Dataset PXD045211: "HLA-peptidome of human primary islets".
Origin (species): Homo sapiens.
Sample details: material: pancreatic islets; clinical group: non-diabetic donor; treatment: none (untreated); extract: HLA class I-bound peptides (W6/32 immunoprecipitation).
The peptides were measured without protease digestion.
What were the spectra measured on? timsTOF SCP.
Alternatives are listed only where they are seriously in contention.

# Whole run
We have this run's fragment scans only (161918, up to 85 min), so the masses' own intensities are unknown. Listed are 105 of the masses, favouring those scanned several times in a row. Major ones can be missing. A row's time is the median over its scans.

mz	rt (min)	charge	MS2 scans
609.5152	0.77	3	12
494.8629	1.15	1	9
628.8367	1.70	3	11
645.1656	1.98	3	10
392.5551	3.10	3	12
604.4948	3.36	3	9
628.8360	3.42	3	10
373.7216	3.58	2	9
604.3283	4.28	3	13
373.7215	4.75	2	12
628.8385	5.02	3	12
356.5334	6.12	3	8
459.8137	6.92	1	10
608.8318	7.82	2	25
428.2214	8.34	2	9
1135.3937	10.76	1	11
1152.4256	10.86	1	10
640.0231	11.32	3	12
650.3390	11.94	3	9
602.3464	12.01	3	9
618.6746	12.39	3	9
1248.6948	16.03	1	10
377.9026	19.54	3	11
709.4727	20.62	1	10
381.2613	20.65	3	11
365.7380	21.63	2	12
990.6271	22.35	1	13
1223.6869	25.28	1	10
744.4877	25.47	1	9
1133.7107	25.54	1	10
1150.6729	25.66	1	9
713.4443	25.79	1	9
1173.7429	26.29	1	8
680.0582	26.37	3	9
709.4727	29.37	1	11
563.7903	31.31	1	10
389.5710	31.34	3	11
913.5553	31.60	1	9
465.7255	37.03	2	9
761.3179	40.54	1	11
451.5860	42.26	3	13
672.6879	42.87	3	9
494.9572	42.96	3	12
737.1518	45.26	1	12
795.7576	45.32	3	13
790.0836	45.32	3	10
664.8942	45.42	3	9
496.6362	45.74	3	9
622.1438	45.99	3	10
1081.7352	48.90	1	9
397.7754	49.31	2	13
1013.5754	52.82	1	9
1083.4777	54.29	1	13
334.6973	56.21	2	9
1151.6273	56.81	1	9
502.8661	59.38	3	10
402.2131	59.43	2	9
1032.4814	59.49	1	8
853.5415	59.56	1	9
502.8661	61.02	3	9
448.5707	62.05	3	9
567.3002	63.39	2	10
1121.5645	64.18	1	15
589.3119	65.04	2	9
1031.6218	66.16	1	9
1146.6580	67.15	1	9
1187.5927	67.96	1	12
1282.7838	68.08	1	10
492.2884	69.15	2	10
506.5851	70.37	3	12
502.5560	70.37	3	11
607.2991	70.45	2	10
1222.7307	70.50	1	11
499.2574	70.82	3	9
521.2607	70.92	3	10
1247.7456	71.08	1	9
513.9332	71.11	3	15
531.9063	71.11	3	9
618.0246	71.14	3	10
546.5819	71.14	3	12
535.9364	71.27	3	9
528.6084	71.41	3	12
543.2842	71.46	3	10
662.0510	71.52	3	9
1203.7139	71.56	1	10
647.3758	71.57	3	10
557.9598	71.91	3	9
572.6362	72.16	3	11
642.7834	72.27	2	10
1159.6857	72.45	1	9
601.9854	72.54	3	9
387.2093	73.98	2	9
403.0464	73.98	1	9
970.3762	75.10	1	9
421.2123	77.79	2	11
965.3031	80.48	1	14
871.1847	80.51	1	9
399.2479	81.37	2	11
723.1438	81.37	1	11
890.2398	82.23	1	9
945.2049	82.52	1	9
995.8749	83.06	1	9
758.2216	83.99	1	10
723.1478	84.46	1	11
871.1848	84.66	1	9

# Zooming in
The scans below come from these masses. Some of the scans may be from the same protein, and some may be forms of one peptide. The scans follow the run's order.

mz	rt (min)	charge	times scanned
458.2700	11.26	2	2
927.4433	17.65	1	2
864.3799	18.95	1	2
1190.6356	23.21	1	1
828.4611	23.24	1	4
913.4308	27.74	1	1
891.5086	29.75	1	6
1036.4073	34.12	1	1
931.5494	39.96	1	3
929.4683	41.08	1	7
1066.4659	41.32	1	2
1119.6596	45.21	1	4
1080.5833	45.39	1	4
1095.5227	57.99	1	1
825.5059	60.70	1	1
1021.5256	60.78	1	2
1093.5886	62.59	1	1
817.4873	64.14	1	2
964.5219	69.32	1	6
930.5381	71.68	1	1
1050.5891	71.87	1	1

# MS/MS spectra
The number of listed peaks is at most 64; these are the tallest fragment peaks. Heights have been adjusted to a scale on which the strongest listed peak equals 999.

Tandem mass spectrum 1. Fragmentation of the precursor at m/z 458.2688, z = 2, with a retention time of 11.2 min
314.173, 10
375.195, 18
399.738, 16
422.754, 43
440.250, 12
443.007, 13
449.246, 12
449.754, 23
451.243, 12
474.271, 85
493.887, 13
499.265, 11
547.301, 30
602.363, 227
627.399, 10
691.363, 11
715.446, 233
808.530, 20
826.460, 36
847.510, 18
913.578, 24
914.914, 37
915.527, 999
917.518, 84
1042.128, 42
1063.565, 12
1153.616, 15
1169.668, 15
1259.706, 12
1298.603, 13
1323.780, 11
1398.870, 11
Identified fragments: 375.195 -> y3+; 474.271 -> y4+; 602.363 -> y5+; 715.446 -> y6+; 422.754 -> y7++; 314.173 -> b3+; 826.460 -> b7+; 449.246 -> precursor-H2O++; 449.754 -> precursor-NH3++; 915.527 -> precursor+
Sequences that fit:
* AEIKVREA	0.99

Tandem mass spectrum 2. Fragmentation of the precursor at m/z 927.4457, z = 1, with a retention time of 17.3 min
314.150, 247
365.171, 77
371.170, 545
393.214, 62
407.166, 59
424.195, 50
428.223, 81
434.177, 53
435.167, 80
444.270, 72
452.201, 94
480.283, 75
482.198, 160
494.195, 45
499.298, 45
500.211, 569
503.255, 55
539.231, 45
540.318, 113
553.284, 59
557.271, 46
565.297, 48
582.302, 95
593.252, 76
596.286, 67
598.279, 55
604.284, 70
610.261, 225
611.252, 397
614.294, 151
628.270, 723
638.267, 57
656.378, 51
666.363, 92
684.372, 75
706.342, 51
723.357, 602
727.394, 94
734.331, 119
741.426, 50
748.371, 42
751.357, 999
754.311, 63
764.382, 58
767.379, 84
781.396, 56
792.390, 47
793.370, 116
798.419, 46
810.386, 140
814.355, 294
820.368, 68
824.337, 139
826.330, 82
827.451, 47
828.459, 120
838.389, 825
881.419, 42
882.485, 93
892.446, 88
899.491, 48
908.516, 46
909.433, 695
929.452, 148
Identified fragments: 314.150 -> y3+; 371.170 -> y4+; 500.211 -> y5+; 628.270 -> y6+; 814.355 -> y7+; 428.223 -> b3+; 557.271 -> b4+; 614.294 -> b5+; 751.357 -> b6+; 838.389 -> b7+; 482.198 -> y5-H2O+; 610.261 -> y6-H2O+; 611.252 -> y6-NH3+; 596.286 -> b5-H2O+; 734.331 -> b6-NH3+; 820.368 -> b7-H2O+; 723.357 -> a6+; 810.386 -> a7+; 909.433 -> precursor-H2O+
Sequences that fit:
* LWQEGHSA	0.99

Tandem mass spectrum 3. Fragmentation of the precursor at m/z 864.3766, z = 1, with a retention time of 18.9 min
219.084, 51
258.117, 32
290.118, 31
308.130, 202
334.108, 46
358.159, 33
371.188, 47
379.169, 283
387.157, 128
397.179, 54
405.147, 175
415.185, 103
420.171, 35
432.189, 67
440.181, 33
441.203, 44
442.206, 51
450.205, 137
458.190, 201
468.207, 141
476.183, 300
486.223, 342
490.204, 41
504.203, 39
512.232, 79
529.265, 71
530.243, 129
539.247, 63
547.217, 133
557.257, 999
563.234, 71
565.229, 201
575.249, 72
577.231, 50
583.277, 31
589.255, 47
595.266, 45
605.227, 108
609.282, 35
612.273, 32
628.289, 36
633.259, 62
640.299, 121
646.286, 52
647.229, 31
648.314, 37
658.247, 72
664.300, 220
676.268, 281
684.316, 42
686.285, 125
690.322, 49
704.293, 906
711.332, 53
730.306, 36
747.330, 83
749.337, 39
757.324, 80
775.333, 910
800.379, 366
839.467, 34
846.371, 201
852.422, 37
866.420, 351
Identified fragments: 308.130 -> y3+; 379.169 -> y4+; 450.205 -> y5+; 565.229 -> y6+; 664.300 -> y7+; 415.185 -> b4+; 486.223 -> b5+; 557.257 -> b6+; 704.293 -> b7+; 775.333 -> b8+; 290.118 -> y3-H2O+; 547.217 -> y6-H2O+; 646.286 -> y7-H2O+; 397.179 -> b4-H2O+; 468.207 -> b5-H2O+; 539.247 -> b6-H2O+; 640.299 -> b7-CH4SO+; 686.285 -> b7-H2O+; 711.332 -> b8-CH4SO+; 757.324 -> b8-H2O+; 529.265 -> a6+; 747.330 -> a8+; 800.379 -> precursor-CH4SO+; 846.371 -> precursor-H2O+; 219.084 -> AM[Oxidation] internal; 405.147 -> DAAM[Oxidation] internal
Sequences that fit:
* AEVDAAM[Oxidation]AA	0.99

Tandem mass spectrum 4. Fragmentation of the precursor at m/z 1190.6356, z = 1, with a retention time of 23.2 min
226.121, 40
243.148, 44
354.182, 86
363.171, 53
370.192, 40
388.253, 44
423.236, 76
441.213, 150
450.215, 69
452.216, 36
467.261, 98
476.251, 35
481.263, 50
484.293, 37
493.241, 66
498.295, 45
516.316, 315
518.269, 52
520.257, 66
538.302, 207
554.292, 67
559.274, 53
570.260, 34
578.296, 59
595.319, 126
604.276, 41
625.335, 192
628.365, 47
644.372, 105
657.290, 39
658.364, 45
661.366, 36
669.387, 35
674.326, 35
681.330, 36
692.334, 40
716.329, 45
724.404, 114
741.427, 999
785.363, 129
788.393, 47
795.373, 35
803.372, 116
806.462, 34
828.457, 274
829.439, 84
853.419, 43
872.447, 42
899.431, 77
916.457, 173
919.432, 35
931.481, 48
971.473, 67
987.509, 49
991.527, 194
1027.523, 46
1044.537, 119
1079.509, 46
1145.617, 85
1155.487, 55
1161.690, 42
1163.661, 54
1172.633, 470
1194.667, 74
Identified fragments: 388.253 -> y4+; 516.316 -> y5+; 644.372 -> y6+; 741.427 -> y7+; 828.457 -> y8+; 991.527 -> y9+; 363.171 -> b3+; 450.215 -> b4+; 803.372 -> b7+; 916.457 -> b8+; 987.509 -> b9+; 1044.537 -> b10+; 724.404 -> y7-NH3+; 657.290 -> b6-H2O+; 785.363 -> b7-H2O+; 899.431 -> b8-NH3+; 1027.523 -> b10-NH3+; 1172.633 -> precursor-H2O+; 226.121 -> PQ internal; 354.182 -> PQQ internal; 441.213 -> SPQQ internal; 467.261 -> PQQL internal; 538.302 -> PQQLA internal; 595.319 -> PQQLAG internal
Sequences that fit:
* AQYSPQQLAGK	0.99

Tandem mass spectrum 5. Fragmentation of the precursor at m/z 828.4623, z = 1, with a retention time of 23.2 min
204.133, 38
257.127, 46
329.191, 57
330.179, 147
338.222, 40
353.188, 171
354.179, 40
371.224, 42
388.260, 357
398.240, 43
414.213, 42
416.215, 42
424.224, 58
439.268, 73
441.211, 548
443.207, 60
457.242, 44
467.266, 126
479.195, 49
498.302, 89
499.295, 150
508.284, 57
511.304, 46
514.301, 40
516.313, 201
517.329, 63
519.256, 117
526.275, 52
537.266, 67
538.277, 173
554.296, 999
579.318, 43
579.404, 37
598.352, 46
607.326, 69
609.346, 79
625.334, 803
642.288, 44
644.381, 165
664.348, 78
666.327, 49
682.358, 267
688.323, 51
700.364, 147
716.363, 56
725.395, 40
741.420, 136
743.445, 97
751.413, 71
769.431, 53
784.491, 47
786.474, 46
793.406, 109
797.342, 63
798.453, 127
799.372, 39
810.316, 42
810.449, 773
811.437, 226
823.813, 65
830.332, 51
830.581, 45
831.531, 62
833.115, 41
Compared with scan 4, the neutral mass is about 362.17 Da lighter. Shared peaks include scan 4's y4+, y5+, y6+ and y7+. Shifted by that mass: scan 4's b8+ to 554.296 (b5+ here), b9+ to 625.334 (b6+ here), b10+ to 682.358 (b7+ here).
Identified fragments: 204.133 -> y2+; 388.260 -> y4+; 516.313 -> y5+; 644.381 -> y6+; 741.420 -> y7+; 441.211 -> b4+; 554.296 -> b5+; 625.334 -> b6+; 682.358 -> b7+; 371.224 -> y4-NH3+; 499.295 -> y5-NH3+; 537.266 -> b5-NH3+; 607.326 -> b6-H2O+; 664.348 -> b7-H2O+; 810.449 -> precursor-H2O+; 811.437 -> precursor-NH3+; 257.127 -> QQ internal; 354.179 -> PQQ internal; 467.266 -> PQQL internal
Sequences that fit:
* SPQQLAGK	0.99

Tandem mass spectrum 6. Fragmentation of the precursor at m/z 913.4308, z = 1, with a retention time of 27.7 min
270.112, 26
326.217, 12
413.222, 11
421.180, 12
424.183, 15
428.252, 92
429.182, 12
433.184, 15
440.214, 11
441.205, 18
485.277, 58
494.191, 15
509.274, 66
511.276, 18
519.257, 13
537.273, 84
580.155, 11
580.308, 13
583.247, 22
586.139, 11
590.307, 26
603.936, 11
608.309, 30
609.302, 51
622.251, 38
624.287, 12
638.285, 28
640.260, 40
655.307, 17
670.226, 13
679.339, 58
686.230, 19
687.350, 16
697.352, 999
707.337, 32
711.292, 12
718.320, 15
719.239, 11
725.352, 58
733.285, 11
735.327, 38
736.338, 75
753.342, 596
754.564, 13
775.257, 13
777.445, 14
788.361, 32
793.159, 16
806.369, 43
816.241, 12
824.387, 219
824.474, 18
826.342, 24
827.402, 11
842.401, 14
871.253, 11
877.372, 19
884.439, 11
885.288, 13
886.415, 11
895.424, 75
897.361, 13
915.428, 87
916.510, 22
Identified fragments: 428.252 -> y5+; 485.277 -> y6+; 697.352 -> y8+; 583.247 -> b6+; 640.260 -> b7+; 753.342 -> b8+; 824.387 -> b9+; 679.339 -> y8-H2O+; 622.251 -> b7-H2O+; 735.327 -> b8-H2O+; 806.369 -> b9-H2O+; 725.352 -> a8+; 895.424 -> precursor-H2O+; 270.112 -> PDG internal; 424.183 -> PDGPG internal; 537.273 -> PDGPGI internal
Sequences that fit:
* SEPDGPGIAA	0.99

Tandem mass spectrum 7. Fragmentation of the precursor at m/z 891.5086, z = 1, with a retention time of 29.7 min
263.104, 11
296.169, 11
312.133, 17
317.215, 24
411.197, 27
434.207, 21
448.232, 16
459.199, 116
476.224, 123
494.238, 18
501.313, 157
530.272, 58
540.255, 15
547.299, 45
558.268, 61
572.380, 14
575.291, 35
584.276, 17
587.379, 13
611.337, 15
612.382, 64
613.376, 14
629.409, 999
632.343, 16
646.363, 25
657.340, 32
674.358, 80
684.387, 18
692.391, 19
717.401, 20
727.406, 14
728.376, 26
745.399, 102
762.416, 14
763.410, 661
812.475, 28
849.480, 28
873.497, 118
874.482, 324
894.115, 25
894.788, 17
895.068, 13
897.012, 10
Identified fragments: 317.215 -> y3+; 572.380 -> y5+; 629.409 -> y6+; 263.104 -> b2+; 476.224 -> b4+; 575.291 -> b5+; 674.358 -> b6+; 745.399 -> b7+; 612.382 -> y6-NH3+; 459.199 -> b4-NH3+; 558.268 -> b5-NH3+; 657.340 -> b6-NH3+; 728.376 -> b7-NH3+; 448.232 -> a4+; 547.299 -> a5+; 646.363 -> a6+; 717.401 -> a7+; 873.497 -> precursor-H2O+; 874.482 -> precursor-NH3+; 613.376 -> y6-NH3+ isotope
Sequences that fit:
* FDGRVVAK	0.99

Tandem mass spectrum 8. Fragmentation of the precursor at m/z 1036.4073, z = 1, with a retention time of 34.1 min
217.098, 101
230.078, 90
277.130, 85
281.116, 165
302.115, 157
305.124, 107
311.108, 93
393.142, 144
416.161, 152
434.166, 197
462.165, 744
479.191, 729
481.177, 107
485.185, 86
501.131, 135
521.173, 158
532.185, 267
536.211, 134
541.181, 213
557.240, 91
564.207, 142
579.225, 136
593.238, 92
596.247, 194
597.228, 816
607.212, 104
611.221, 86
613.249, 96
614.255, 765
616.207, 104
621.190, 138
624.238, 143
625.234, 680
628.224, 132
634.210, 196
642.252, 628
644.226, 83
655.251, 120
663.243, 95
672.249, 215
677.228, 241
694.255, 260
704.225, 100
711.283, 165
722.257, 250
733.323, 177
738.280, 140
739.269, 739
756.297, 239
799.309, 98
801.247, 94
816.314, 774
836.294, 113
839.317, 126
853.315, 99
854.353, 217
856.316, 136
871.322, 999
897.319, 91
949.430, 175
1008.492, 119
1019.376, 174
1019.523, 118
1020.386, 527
Identified fragments: 281.116 -> y2+; 816.314 -> y7+; 479.191 -> b5+; 642.252 -> b6+; 756.297 -> b7+; 871.322 -> b8+; 711.283 -> y6-H2O+; 856.316 -> y8-NH3+; 462.165 -> b5-NH3+; 624.238 -> b6-H2O+; 625.234 -> b6-NH3+; 738.280 -> b7-H2O+; 739.269 -> b7-NH3+; 853.315 -> b8-H2O+; 614.255 -> a6+; 1019.376 -> precursor-NH3+; 230.078 -> ND internal; 393.142 -> YND internal
Sequences that fit:
* YGSGNYNDF	0.99

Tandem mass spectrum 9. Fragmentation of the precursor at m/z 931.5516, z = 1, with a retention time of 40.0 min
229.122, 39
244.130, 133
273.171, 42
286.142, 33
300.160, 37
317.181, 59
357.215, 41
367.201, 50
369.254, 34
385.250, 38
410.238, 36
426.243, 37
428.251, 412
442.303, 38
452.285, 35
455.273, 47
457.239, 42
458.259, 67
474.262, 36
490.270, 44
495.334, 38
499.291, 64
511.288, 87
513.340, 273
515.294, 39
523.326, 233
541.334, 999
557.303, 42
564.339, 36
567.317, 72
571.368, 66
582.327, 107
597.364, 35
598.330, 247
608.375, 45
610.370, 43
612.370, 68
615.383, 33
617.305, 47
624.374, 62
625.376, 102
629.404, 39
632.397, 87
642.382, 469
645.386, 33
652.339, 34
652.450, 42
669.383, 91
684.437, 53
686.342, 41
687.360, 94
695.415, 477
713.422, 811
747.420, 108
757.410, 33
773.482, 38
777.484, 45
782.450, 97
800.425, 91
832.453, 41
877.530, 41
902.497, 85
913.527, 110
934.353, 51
Identified fragments: 632.397 -> y6+; 747.420 -> y7+; 300.160 -> b3+; 428.251 -> b4+; 541.334 -> b5+; 642.382 -> b6+; 713.422 -> b7+; 615.383 -> y6-NH3+; 410.238 -> b4-H2O+; 523.326 -> b5-H2O+; 624.374 -> b6-H2O+; 695.415 -> b7-H2O+; 782.450 -> b8-H2O+; 513.340 -> a5+; 913.527 -> precursor-H2O+; 229.122 -> LD internal; 244.130 -> DK internal; 357.215 -> LDK internal; 458.259 -> DKIT internal
Sequences that fit:
* ALDKITASL	0.99

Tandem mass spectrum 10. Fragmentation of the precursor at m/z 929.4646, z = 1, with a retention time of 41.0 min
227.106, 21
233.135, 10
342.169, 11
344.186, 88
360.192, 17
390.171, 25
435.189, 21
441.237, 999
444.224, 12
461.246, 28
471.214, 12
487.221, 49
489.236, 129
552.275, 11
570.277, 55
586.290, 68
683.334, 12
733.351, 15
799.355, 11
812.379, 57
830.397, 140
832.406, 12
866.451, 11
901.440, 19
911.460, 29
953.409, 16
Identified fragments: 344.186 -> y3+; 441.237 -> y4+; 570.277 -> y5+; 733.351 -> y6+; 830.397 -> y7+; 360.192 -> b3+; 489.236 -> b4+; 586.290 -> b5+; 683.334 -> b6+; 812.379 -> b7+; 552.275 -> y5-H2O+; 471.214 -> b4-H2O+; 461.246 -> a4+; 911.460 -> precursor-H2O+; 227.106 -> EP internal; 390.171 -> PYE internal; 487.221 -> PYEP internal
Sequences that fit:
* VPYEPPEV	0.99

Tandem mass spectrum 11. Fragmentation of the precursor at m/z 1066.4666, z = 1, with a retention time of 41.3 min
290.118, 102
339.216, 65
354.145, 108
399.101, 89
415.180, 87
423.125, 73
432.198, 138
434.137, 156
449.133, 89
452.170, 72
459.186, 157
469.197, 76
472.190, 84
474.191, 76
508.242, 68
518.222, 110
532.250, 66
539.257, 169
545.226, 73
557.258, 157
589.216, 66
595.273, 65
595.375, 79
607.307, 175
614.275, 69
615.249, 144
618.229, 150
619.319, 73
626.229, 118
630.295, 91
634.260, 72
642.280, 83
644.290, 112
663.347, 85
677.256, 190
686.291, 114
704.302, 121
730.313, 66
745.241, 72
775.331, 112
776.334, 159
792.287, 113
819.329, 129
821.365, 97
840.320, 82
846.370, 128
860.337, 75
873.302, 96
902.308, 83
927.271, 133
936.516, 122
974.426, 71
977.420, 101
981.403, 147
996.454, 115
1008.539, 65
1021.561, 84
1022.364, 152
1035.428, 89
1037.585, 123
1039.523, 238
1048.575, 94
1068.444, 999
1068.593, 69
Identified fragments: 290.118 -> b3+; 518.222 -> b5+; 704.302 -> b7+; 775.331 -> b8+; 977.420 -> b10+; 630.295 -> y7-H2O+; 615.249 -> b6-H2O+; 686.291 -> b7-H2O+
Sequences that fit:
* SMAEVDAAMAA	0.90

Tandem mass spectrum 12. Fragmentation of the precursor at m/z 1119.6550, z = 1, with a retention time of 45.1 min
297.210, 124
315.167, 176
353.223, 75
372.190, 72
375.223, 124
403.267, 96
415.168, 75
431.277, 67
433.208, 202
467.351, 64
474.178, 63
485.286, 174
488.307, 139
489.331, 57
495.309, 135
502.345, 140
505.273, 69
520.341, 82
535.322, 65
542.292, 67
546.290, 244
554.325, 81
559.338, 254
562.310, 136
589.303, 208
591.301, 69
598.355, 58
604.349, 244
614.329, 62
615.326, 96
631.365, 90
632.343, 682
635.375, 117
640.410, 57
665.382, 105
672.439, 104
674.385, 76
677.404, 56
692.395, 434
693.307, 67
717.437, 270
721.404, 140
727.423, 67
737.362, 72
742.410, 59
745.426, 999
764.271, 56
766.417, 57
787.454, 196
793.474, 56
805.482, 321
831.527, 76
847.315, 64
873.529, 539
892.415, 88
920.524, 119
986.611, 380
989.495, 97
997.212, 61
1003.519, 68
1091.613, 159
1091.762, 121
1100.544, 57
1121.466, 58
Identified fragments: 375.223 -> y3+; 488.307 -> y4+; 635.375 -> y5+; 692.395 -> y6+; 805.482 -> y7+; 920.524 -> y8+; 315.167 -> b3+; 485.286 -> b5+; 632.343 -> b6+; 745.426 -> b7+; 873.529 -> b8+; 986.611 -> b9+; 674.385 -> y6-H2O+; 787.454 -> y7-H2O+; 614.329 -> b6-H2O+; 615.326 -> b6-NH3+; 727.423 -> b7-H2O+; 604.349 -> a6+; 717.437 -> a7+; 433.208 -> DIGF internal; 502.345 -> FIKL internal
Sequences that fit:
* AKDIGFIKLD	0.99

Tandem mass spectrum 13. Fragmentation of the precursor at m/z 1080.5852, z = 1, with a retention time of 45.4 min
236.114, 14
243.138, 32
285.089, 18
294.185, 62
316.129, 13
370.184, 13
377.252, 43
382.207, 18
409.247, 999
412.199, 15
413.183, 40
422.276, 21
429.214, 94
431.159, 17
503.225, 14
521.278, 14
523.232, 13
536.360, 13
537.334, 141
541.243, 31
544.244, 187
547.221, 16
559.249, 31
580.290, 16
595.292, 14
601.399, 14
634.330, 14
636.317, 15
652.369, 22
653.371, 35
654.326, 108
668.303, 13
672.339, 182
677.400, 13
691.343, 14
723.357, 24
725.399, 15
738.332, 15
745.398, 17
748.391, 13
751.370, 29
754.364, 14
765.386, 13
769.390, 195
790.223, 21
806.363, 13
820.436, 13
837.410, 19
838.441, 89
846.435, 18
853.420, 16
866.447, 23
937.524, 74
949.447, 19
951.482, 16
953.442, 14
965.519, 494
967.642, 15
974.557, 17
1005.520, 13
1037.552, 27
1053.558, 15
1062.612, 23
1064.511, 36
Identified fragments: 409.247 -> y4+; 537.334 -> y5+; 652.369 -> y6+; 838.441 -> y7+; 243.138 -> b2+; 429.214 -> b3+; 544.244 -> b4+; 672.339 -> b5+; 769.390 -> b6+; 866.447 -> b7+; 965.519 -> b8+; 294.185 -> y3-H2O+; 820.436 -> y7-H2O+; 654.326 -> b5-H2O+; 751.370 -> b6-H2O+; 937.524 -> a8+; 316.129 -> EW internal; 422.276 -> KPPV internal; 431.159 -> EWD internal; 559.249 -> EWDK internal
Sequences that fit:
* IEWDKPPVP	0.99

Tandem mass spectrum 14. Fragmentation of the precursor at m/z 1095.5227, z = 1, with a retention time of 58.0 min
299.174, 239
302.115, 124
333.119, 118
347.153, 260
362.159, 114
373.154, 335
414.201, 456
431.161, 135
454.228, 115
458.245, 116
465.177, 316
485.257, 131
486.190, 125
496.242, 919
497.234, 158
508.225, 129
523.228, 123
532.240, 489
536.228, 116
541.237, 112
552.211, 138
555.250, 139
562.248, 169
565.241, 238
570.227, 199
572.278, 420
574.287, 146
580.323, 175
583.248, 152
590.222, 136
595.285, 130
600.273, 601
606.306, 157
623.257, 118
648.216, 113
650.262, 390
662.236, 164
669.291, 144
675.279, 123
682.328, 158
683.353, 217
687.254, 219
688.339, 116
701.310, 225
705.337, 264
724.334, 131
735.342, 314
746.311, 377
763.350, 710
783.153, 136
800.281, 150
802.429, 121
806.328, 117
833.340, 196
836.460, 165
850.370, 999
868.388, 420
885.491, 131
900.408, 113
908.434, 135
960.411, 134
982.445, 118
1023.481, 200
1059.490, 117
Identified fragments: 496.242 -> y4+; 682.328 -> y5+; 868.388 -> y7+; 299.174 -> b3+; 414.201 -> b4+; 600.273 -> b5+; 763.350 -> b6+; 850.370 -> b7+; 583.248 -> b5-NH3+; 746.311 -> b6-NH3+; 833.340 -> b7-NH3+; 960.411 -> b8-H2O+; 572.278 -> a5+; 735.342 -> a6+; 373.154 -> ADW internal; 465.177 -> DWY internal; 552.211 -> DWYS internal; 565.241 -> WYSQ internal
Sequences that fit:
* NLADWYSQV	0.99

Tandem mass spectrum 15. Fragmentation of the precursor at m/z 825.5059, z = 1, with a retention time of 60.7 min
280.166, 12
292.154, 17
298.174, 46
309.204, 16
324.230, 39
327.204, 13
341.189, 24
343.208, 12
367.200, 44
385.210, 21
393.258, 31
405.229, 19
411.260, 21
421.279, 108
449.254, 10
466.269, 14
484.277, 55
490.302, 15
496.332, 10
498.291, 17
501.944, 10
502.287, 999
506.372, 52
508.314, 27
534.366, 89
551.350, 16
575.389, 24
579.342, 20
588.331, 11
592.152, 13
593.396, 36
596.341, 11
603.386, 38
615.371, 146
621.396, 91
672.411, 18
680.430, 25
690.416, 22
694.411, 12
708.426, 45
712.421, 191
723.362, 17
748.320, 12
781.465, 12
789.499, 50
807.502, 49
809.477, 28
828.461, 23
Identified fragments: 292.154 -> y3+; 405.229 -> y4+; 502.287 -> y5+; 615.371 -> y6+; 712.421 -> y7+; 324.230 -> b3+; 421.279 -> b4+; 534.366 -> b5+; 621.396 -> b6+; 708.426 -> b7+; 484.277 -> y5-H2O+; 694.411 -> y7-H2O+; 603.386 -> b6-H2O+; 690.416 -> b7-H2O+; 506.372 -> a5+; 593.396 -> a6+; 680.430 -> a7+; 807.502 -> precursor-H2O+; 280.166 -> PLS-H2O internal; 298.174 -> PLS internal; 385.210 -> PLSS internal; 411.260 -> LPLS internal; 508.314 -> PLPLS internal
Sequences that fit:
* LPLPLSSV	0.99

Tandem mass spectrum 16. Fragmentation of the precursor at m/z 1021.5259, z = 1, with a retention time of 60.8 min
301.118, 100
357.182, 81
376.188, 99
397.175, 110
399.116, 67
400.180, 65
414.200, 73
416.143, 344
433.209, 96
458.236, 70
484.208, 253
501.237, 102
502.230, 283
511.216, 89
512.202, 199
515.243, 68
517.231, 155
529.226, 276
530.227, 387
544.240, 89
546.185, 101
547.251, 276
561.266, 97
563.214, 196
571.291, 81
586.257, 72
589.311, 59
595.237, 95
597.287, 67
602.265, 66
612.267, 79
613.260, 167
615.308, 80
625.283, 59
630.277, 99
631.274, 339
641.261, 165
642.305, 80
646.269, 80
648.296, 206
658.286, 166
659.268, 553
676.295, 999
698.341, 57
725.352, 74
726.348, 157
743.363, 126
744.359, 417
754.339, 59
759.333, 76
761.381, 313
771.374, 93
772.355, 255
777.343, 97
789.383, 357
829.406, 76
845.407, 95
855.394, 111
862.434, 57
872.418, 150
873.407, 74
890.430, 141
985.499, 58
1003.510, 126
Identified fragments: 589.311 -> y5+; 761.381 -> y7+; 376.188 -> b3+; 433.209 -> b4+; 547.251 -> b5+; 676.295 -> b6+; 789.383 -> b7+; 890.430 -> b8+; 743.363 -> y7-H2O+; 530.227 -> b5-NH3+; 658.286 -> b6-H2O+; 659.268 -> b6-NH3+; 771.374 -> b7-H2O+; 772.355 -> b7-NH3+; 872.418 -> b8-H2O+; 873.407 -> b8-NH3+; 648.296 -> a6+; 862.434 -> a8+; 1003.510 -> precursor-H2O+; 301.118 -> GNE internal; 357.182 -> NEL internal; 400.180 -> LDGN internal; 414.200 -> GNEL internal; 416.143 -> DGNE internal
Sequences that fit:
* FLDGNELTL	0.98

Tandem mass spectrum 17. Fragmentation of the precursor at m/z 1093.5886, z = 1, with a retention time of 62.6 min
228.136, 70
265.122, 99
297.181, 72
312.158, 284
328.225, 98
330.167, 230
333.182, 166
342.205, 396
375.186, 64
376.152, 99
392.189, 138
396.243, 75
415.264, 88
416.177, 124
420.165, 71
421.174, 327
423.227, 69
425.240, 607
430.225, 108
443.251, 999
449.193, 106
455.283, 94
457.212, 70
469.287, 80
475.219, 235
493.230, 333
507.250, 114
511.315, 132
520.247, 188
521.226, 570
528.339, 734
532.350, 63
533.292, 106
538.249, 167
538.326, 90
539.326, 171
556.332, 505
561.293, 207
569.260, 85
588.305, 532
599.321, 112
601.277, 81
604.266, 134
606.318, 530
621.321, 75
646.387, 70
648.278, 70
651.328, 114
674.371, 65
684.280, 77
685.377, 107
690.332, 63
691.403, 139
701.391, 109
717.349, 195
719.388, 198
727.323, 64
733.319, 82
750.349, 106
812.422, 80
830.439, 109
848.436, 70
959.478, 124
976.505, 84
Identified fragments: 375.186 -> y3+; 538.249 -> y4+; 651.328 -> y5+; 328.225 -> b3+; 443.251 -> b4+; 556.332 -> b5+; 719.388 -> b6+; 848.436 -> b7+; 976.505 -> b8+; 228.136 -> y2-H2O+; 520.247 -> y4-H2O+; 521.226 -> y4-NH3+; 425.240 -> b4-H2O+; 538.326 -> b5-H2O+; 701.391 -> b6-H2O+; 830.439 -> b7-H2O+; 959.478 -> b8-NH3+; 528.339 -> a5+; 691.403 -> a6+; 342.205 -> LID internal; 421.174 -> YEQ internal; 455.283 -> LIDL internal
Sequences that fit:
* TLIDLYEQV	0.99

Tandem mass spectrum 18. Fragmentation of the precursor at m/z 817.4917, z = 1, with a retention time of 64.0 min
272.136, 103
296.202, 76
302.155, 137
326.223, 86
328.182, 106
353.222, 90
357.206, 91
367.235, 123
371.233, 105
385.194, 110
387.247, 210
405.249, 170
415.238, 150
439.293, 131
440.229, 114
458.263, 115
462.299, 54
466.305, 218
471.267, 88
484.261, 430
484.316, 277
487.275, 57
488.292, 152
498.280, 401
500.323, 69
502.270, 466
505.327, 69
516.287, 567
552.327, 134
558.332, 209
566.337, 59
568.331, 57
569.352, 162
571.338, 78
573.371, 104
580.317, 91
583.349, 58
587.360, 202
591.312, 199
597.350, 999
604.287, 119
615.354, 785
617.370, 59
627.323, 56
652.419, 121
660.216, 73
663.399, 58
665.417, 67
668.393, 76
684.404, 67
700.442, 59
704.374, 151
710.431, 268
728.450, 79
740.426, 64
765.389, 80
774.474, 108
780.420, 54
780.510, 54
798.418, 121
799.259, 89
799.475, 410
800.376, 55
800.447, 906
Identified fragments: 573.371 -> y6+; 302.155 -> b3+; 415.238 -> b4+; 516.287 -> b5+; 615.354 -> b6+; 728.450 -> b7+; 498.280 -> b5-H2O+; 597.350 -> b6-H2O+; 710.431 -> b7-H2O+; 387.247 -> a4+; 488.292 -> a5+; 587.360 -> a6+; 700.442 -> a7+; 799.475 -> precursor-H2O+; 800.447 -> precursor-NH3+; 371.233 -> GITV internal
Sequences that fit:
* MLGITVLA	0.95

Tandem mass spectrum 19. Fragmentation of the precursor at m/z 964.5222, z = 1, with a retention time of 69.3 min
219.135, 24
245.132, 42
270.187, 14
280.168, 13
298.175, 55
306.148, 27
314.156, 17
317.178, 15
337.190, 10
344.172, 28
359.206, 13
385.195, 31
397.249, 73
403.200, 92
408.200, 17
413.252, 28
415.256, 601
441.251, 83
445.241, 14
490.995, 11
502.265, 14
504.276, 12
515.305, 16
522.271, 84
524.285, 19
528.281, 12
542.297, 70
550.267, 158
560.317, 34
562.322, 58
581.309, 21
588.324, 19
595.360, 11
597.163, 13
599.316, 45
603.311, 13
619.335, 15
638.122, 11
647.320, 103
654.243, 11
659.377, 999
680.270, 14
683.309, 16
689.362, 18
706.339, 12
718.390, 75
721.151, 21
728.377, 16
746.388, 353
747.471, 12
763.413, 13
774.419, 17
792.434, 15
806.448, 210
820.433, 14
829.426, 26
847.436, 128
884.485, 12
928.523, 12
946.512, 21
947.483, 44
Identified fragments: 219.135 -> y2+; 415.256 -> y4+; 562.322 -> y5+; 659.377 -> y6+; 806.448 -> y7+; 306.148 -> b3+; 403.200 -> b4+; 550.267 -> b5+; 647.320 -> b6+; 746.388 -> b7+; 847.436 -> b8+; 397.249 -> y4-H2O+; 728.377 -> b7-H2O+; 829.426 -> b8-H2O+; 522.271 -> a5+; 718.390 -> a7+; 946.512 -> precursor-H2O+; 947.483 -> precursor-NH3+; 245.132 -> FP internal; 280.168 -> PVT-H2O internal; 298.175 -> PVT internal; 441.251 -> PFPV internal; 445.241 -> FPVT internal; 542.297 -> PFPVT internal
Sequences that fit:
* SAFPFPVTV	0.99

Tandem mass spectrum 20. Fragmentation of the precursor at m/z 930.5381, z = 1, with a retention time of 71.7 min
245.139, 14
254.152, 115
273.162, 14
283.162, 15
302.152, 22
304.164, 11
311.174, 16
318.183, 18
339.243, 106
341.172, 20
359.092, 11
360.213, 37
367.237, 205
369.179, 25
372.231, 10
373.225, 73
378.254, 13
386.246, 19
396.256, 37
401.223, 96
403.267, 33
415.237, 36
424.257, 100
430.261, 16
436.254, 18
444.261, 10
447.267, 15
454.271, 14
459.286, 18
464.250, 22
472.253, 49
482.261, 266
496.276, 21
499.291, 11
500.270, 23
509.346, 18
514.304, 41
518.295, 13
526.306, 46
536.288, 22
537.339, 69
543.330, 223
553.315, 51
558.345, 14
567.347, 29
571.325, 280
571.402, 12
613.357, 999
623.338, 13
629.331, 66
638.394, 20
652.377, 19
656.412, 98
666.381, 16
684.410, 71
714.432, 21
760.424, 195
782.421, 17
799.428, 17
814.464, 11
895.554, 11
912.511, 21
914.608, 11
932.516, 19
Identified fragments: 360.213 -> y3+; 459.286 -> y4+; 613.357 -> y6+; 760.424 -> y7+; 318.183 -> b3+; 415.237 -> b4+; 472.253 -> b5+; 571.325 -> b6+; 684.410 -> b7+; 799.428 -> b8+; 553.315 -> b6-H2O+; 444.261 -> a5+; 543.330 -> a6+; 656.412 -> a7+; 912.511 -> precursor-H2O+; 254.152 -> PGV internal; 302.152 -> FPG internal; 367.237 -> PGVI internal; 401.223 -> FPGV internal; 482.261 -> PGVID internal
Sequences that fit:
* GLFPGVIDL	0.99

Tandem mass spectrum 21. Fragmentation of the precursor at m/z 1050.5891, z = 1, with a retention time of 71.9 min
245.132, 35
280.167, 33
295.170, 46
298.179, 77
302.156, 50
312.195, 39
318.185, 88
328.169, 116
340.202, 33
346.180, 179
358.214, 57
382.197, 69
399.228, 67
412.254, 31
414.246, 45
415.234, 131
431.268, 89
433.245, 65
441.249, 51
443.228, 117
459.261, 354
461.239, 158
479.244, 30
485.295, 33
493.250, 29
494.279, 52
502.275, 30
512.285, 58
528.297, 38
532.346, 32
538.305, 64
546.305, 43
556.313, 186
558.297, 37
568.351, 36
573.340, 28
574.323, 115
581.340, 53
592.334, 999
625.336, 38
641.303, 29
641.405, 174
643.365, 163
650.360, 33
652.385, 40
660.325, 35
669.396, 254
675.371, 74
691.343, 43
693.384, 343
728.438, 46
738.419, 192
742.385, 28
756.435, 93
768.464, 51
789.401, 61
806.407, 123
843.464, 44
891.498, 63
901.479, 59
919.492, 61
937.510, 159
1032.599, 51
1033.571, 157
Identified fragments: 295.170 -> y2+; 382.197 -> y3+; 592.334 -> y5+; 693.384 -> y6+; 937.510 -> y8+; 358.214 -> b3+; 459.261 -> b4+; 556.313 -> b5+; 669.396 -> b6+; 756.435 -> b7+; 919.492 -> b8+; 574.323 -> y5-H2O+; 675.371 -> y6-H2O+; 441.249 -> b4-H2O+; 538.305 -> b5-H2O+; 738.419 -> b7-H2O+; 901.479 -> b8-H2O+; 431.268 -> a4+; 641.405 -> a6+; 728.438 -> a7+; 891.498 -> a8+; 1033.571 -> precursor-NH3+; 245.132 -> PF internal; 280.167 -> PLS-H2O internal; 298.179 -> PLS internal; 312.195 -> TPL internal; 328.169 -> PFT-H2O internal; 346.180 -> PFT internal; 399.228 -> TPLS internal; 443.228 -> PFTP internal; 461.239 -> PLSY internal
Sequences that fit:
* LPFTPLSYI	0.99

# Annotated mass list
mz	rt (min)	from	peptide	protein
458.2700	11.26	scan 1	AEIKVREA	EPN3 (or a close relative)
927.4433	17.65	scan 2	LWQEGHSA	EPRS1
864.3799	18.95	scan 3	AEVDAAM[Oxidation]AA	HNRNPA2B1
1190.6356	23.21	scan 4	AQYSPQQLAGK	HMGCS1
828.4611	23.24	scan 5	SPQQLAGK	HMGCS1
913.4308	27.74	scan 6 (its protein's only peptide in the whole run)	SEPDGPGIAA	CROT (rests on one peptide)
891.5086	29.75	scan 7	FDGRVVAK	TMCO1
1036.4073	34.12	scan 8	YGSGNYNDF	HNRNPA2B1
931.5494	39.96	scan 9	ALDKITASL	HMGCS1
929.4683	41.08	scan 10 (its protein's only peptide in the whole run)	VPYEPPEV	TP53 (rests on one peptide)
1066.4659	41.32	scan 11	SMAEVDAAMAA	HNRNPA2B1
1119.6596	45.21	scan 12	AKDIGFIKLD	RPS29
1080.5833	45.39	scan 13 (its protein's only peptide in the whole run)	IEWDKPPVP	SH3RF1 (rests on one peptide)
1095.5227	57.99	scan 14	NLADWYSQV	EPRS1
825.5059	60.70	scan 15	LPLPLSSV	EPN3
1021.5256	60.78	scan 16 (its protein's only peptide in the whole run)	FLDGNELTL	CLIC1 (rests on one peptide)
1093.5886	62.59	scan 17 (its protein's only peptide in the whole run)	TLIDLYEQV	SMU1 (rests on one peptide)
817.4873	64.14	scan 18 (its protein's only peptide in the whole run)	MLGITVLA	CTRC (rests on one peptide)
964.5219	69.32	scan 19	SAFPFPVTV	SLC35E1
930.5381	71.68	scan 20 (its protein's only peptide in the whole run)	GLFPGVIDL	BAAT (rests on one peptide)
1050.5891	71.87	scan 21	LPFTPLSYI	TMCO1

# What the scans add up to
- Scans 1 and 15: 2 peptides of Epsin-3 (EPN3, Q9H201). These scans cover residues 20-27 and 579-586 of its 632 residues. 1 of the peptides could also come from a close relative.
- Scans 2 and 14: 2 peptides of Bifunctional glutamate/proline--tRNA ligase (EPRS1, P07814). These scans cover residues 1023-1031 and 1168-1175 of its 1512 residues.
- Scans 3, 8 and 11: 3 peptides of Heterogeneous nuclear ribonucleoproteins A2/B1 (HNRNPA2B1, P22626). These scans cover residues 71-81 and 295-303 of its 353 residues.
- Scans 4, 5 and 9: 3 peptides of Hydroxymethylglutaryl-CoA synthase, cytoplasmic (HMGCS1, Q01581). These scans cover residues 358-368 and 397-405 of its 520 residues.
- Scans 7 and 21: 2 peptides of Calcium load-activated calcium channel (TMCO1, Q9UM00). These scans cover residues 160-176 of its 239 residues.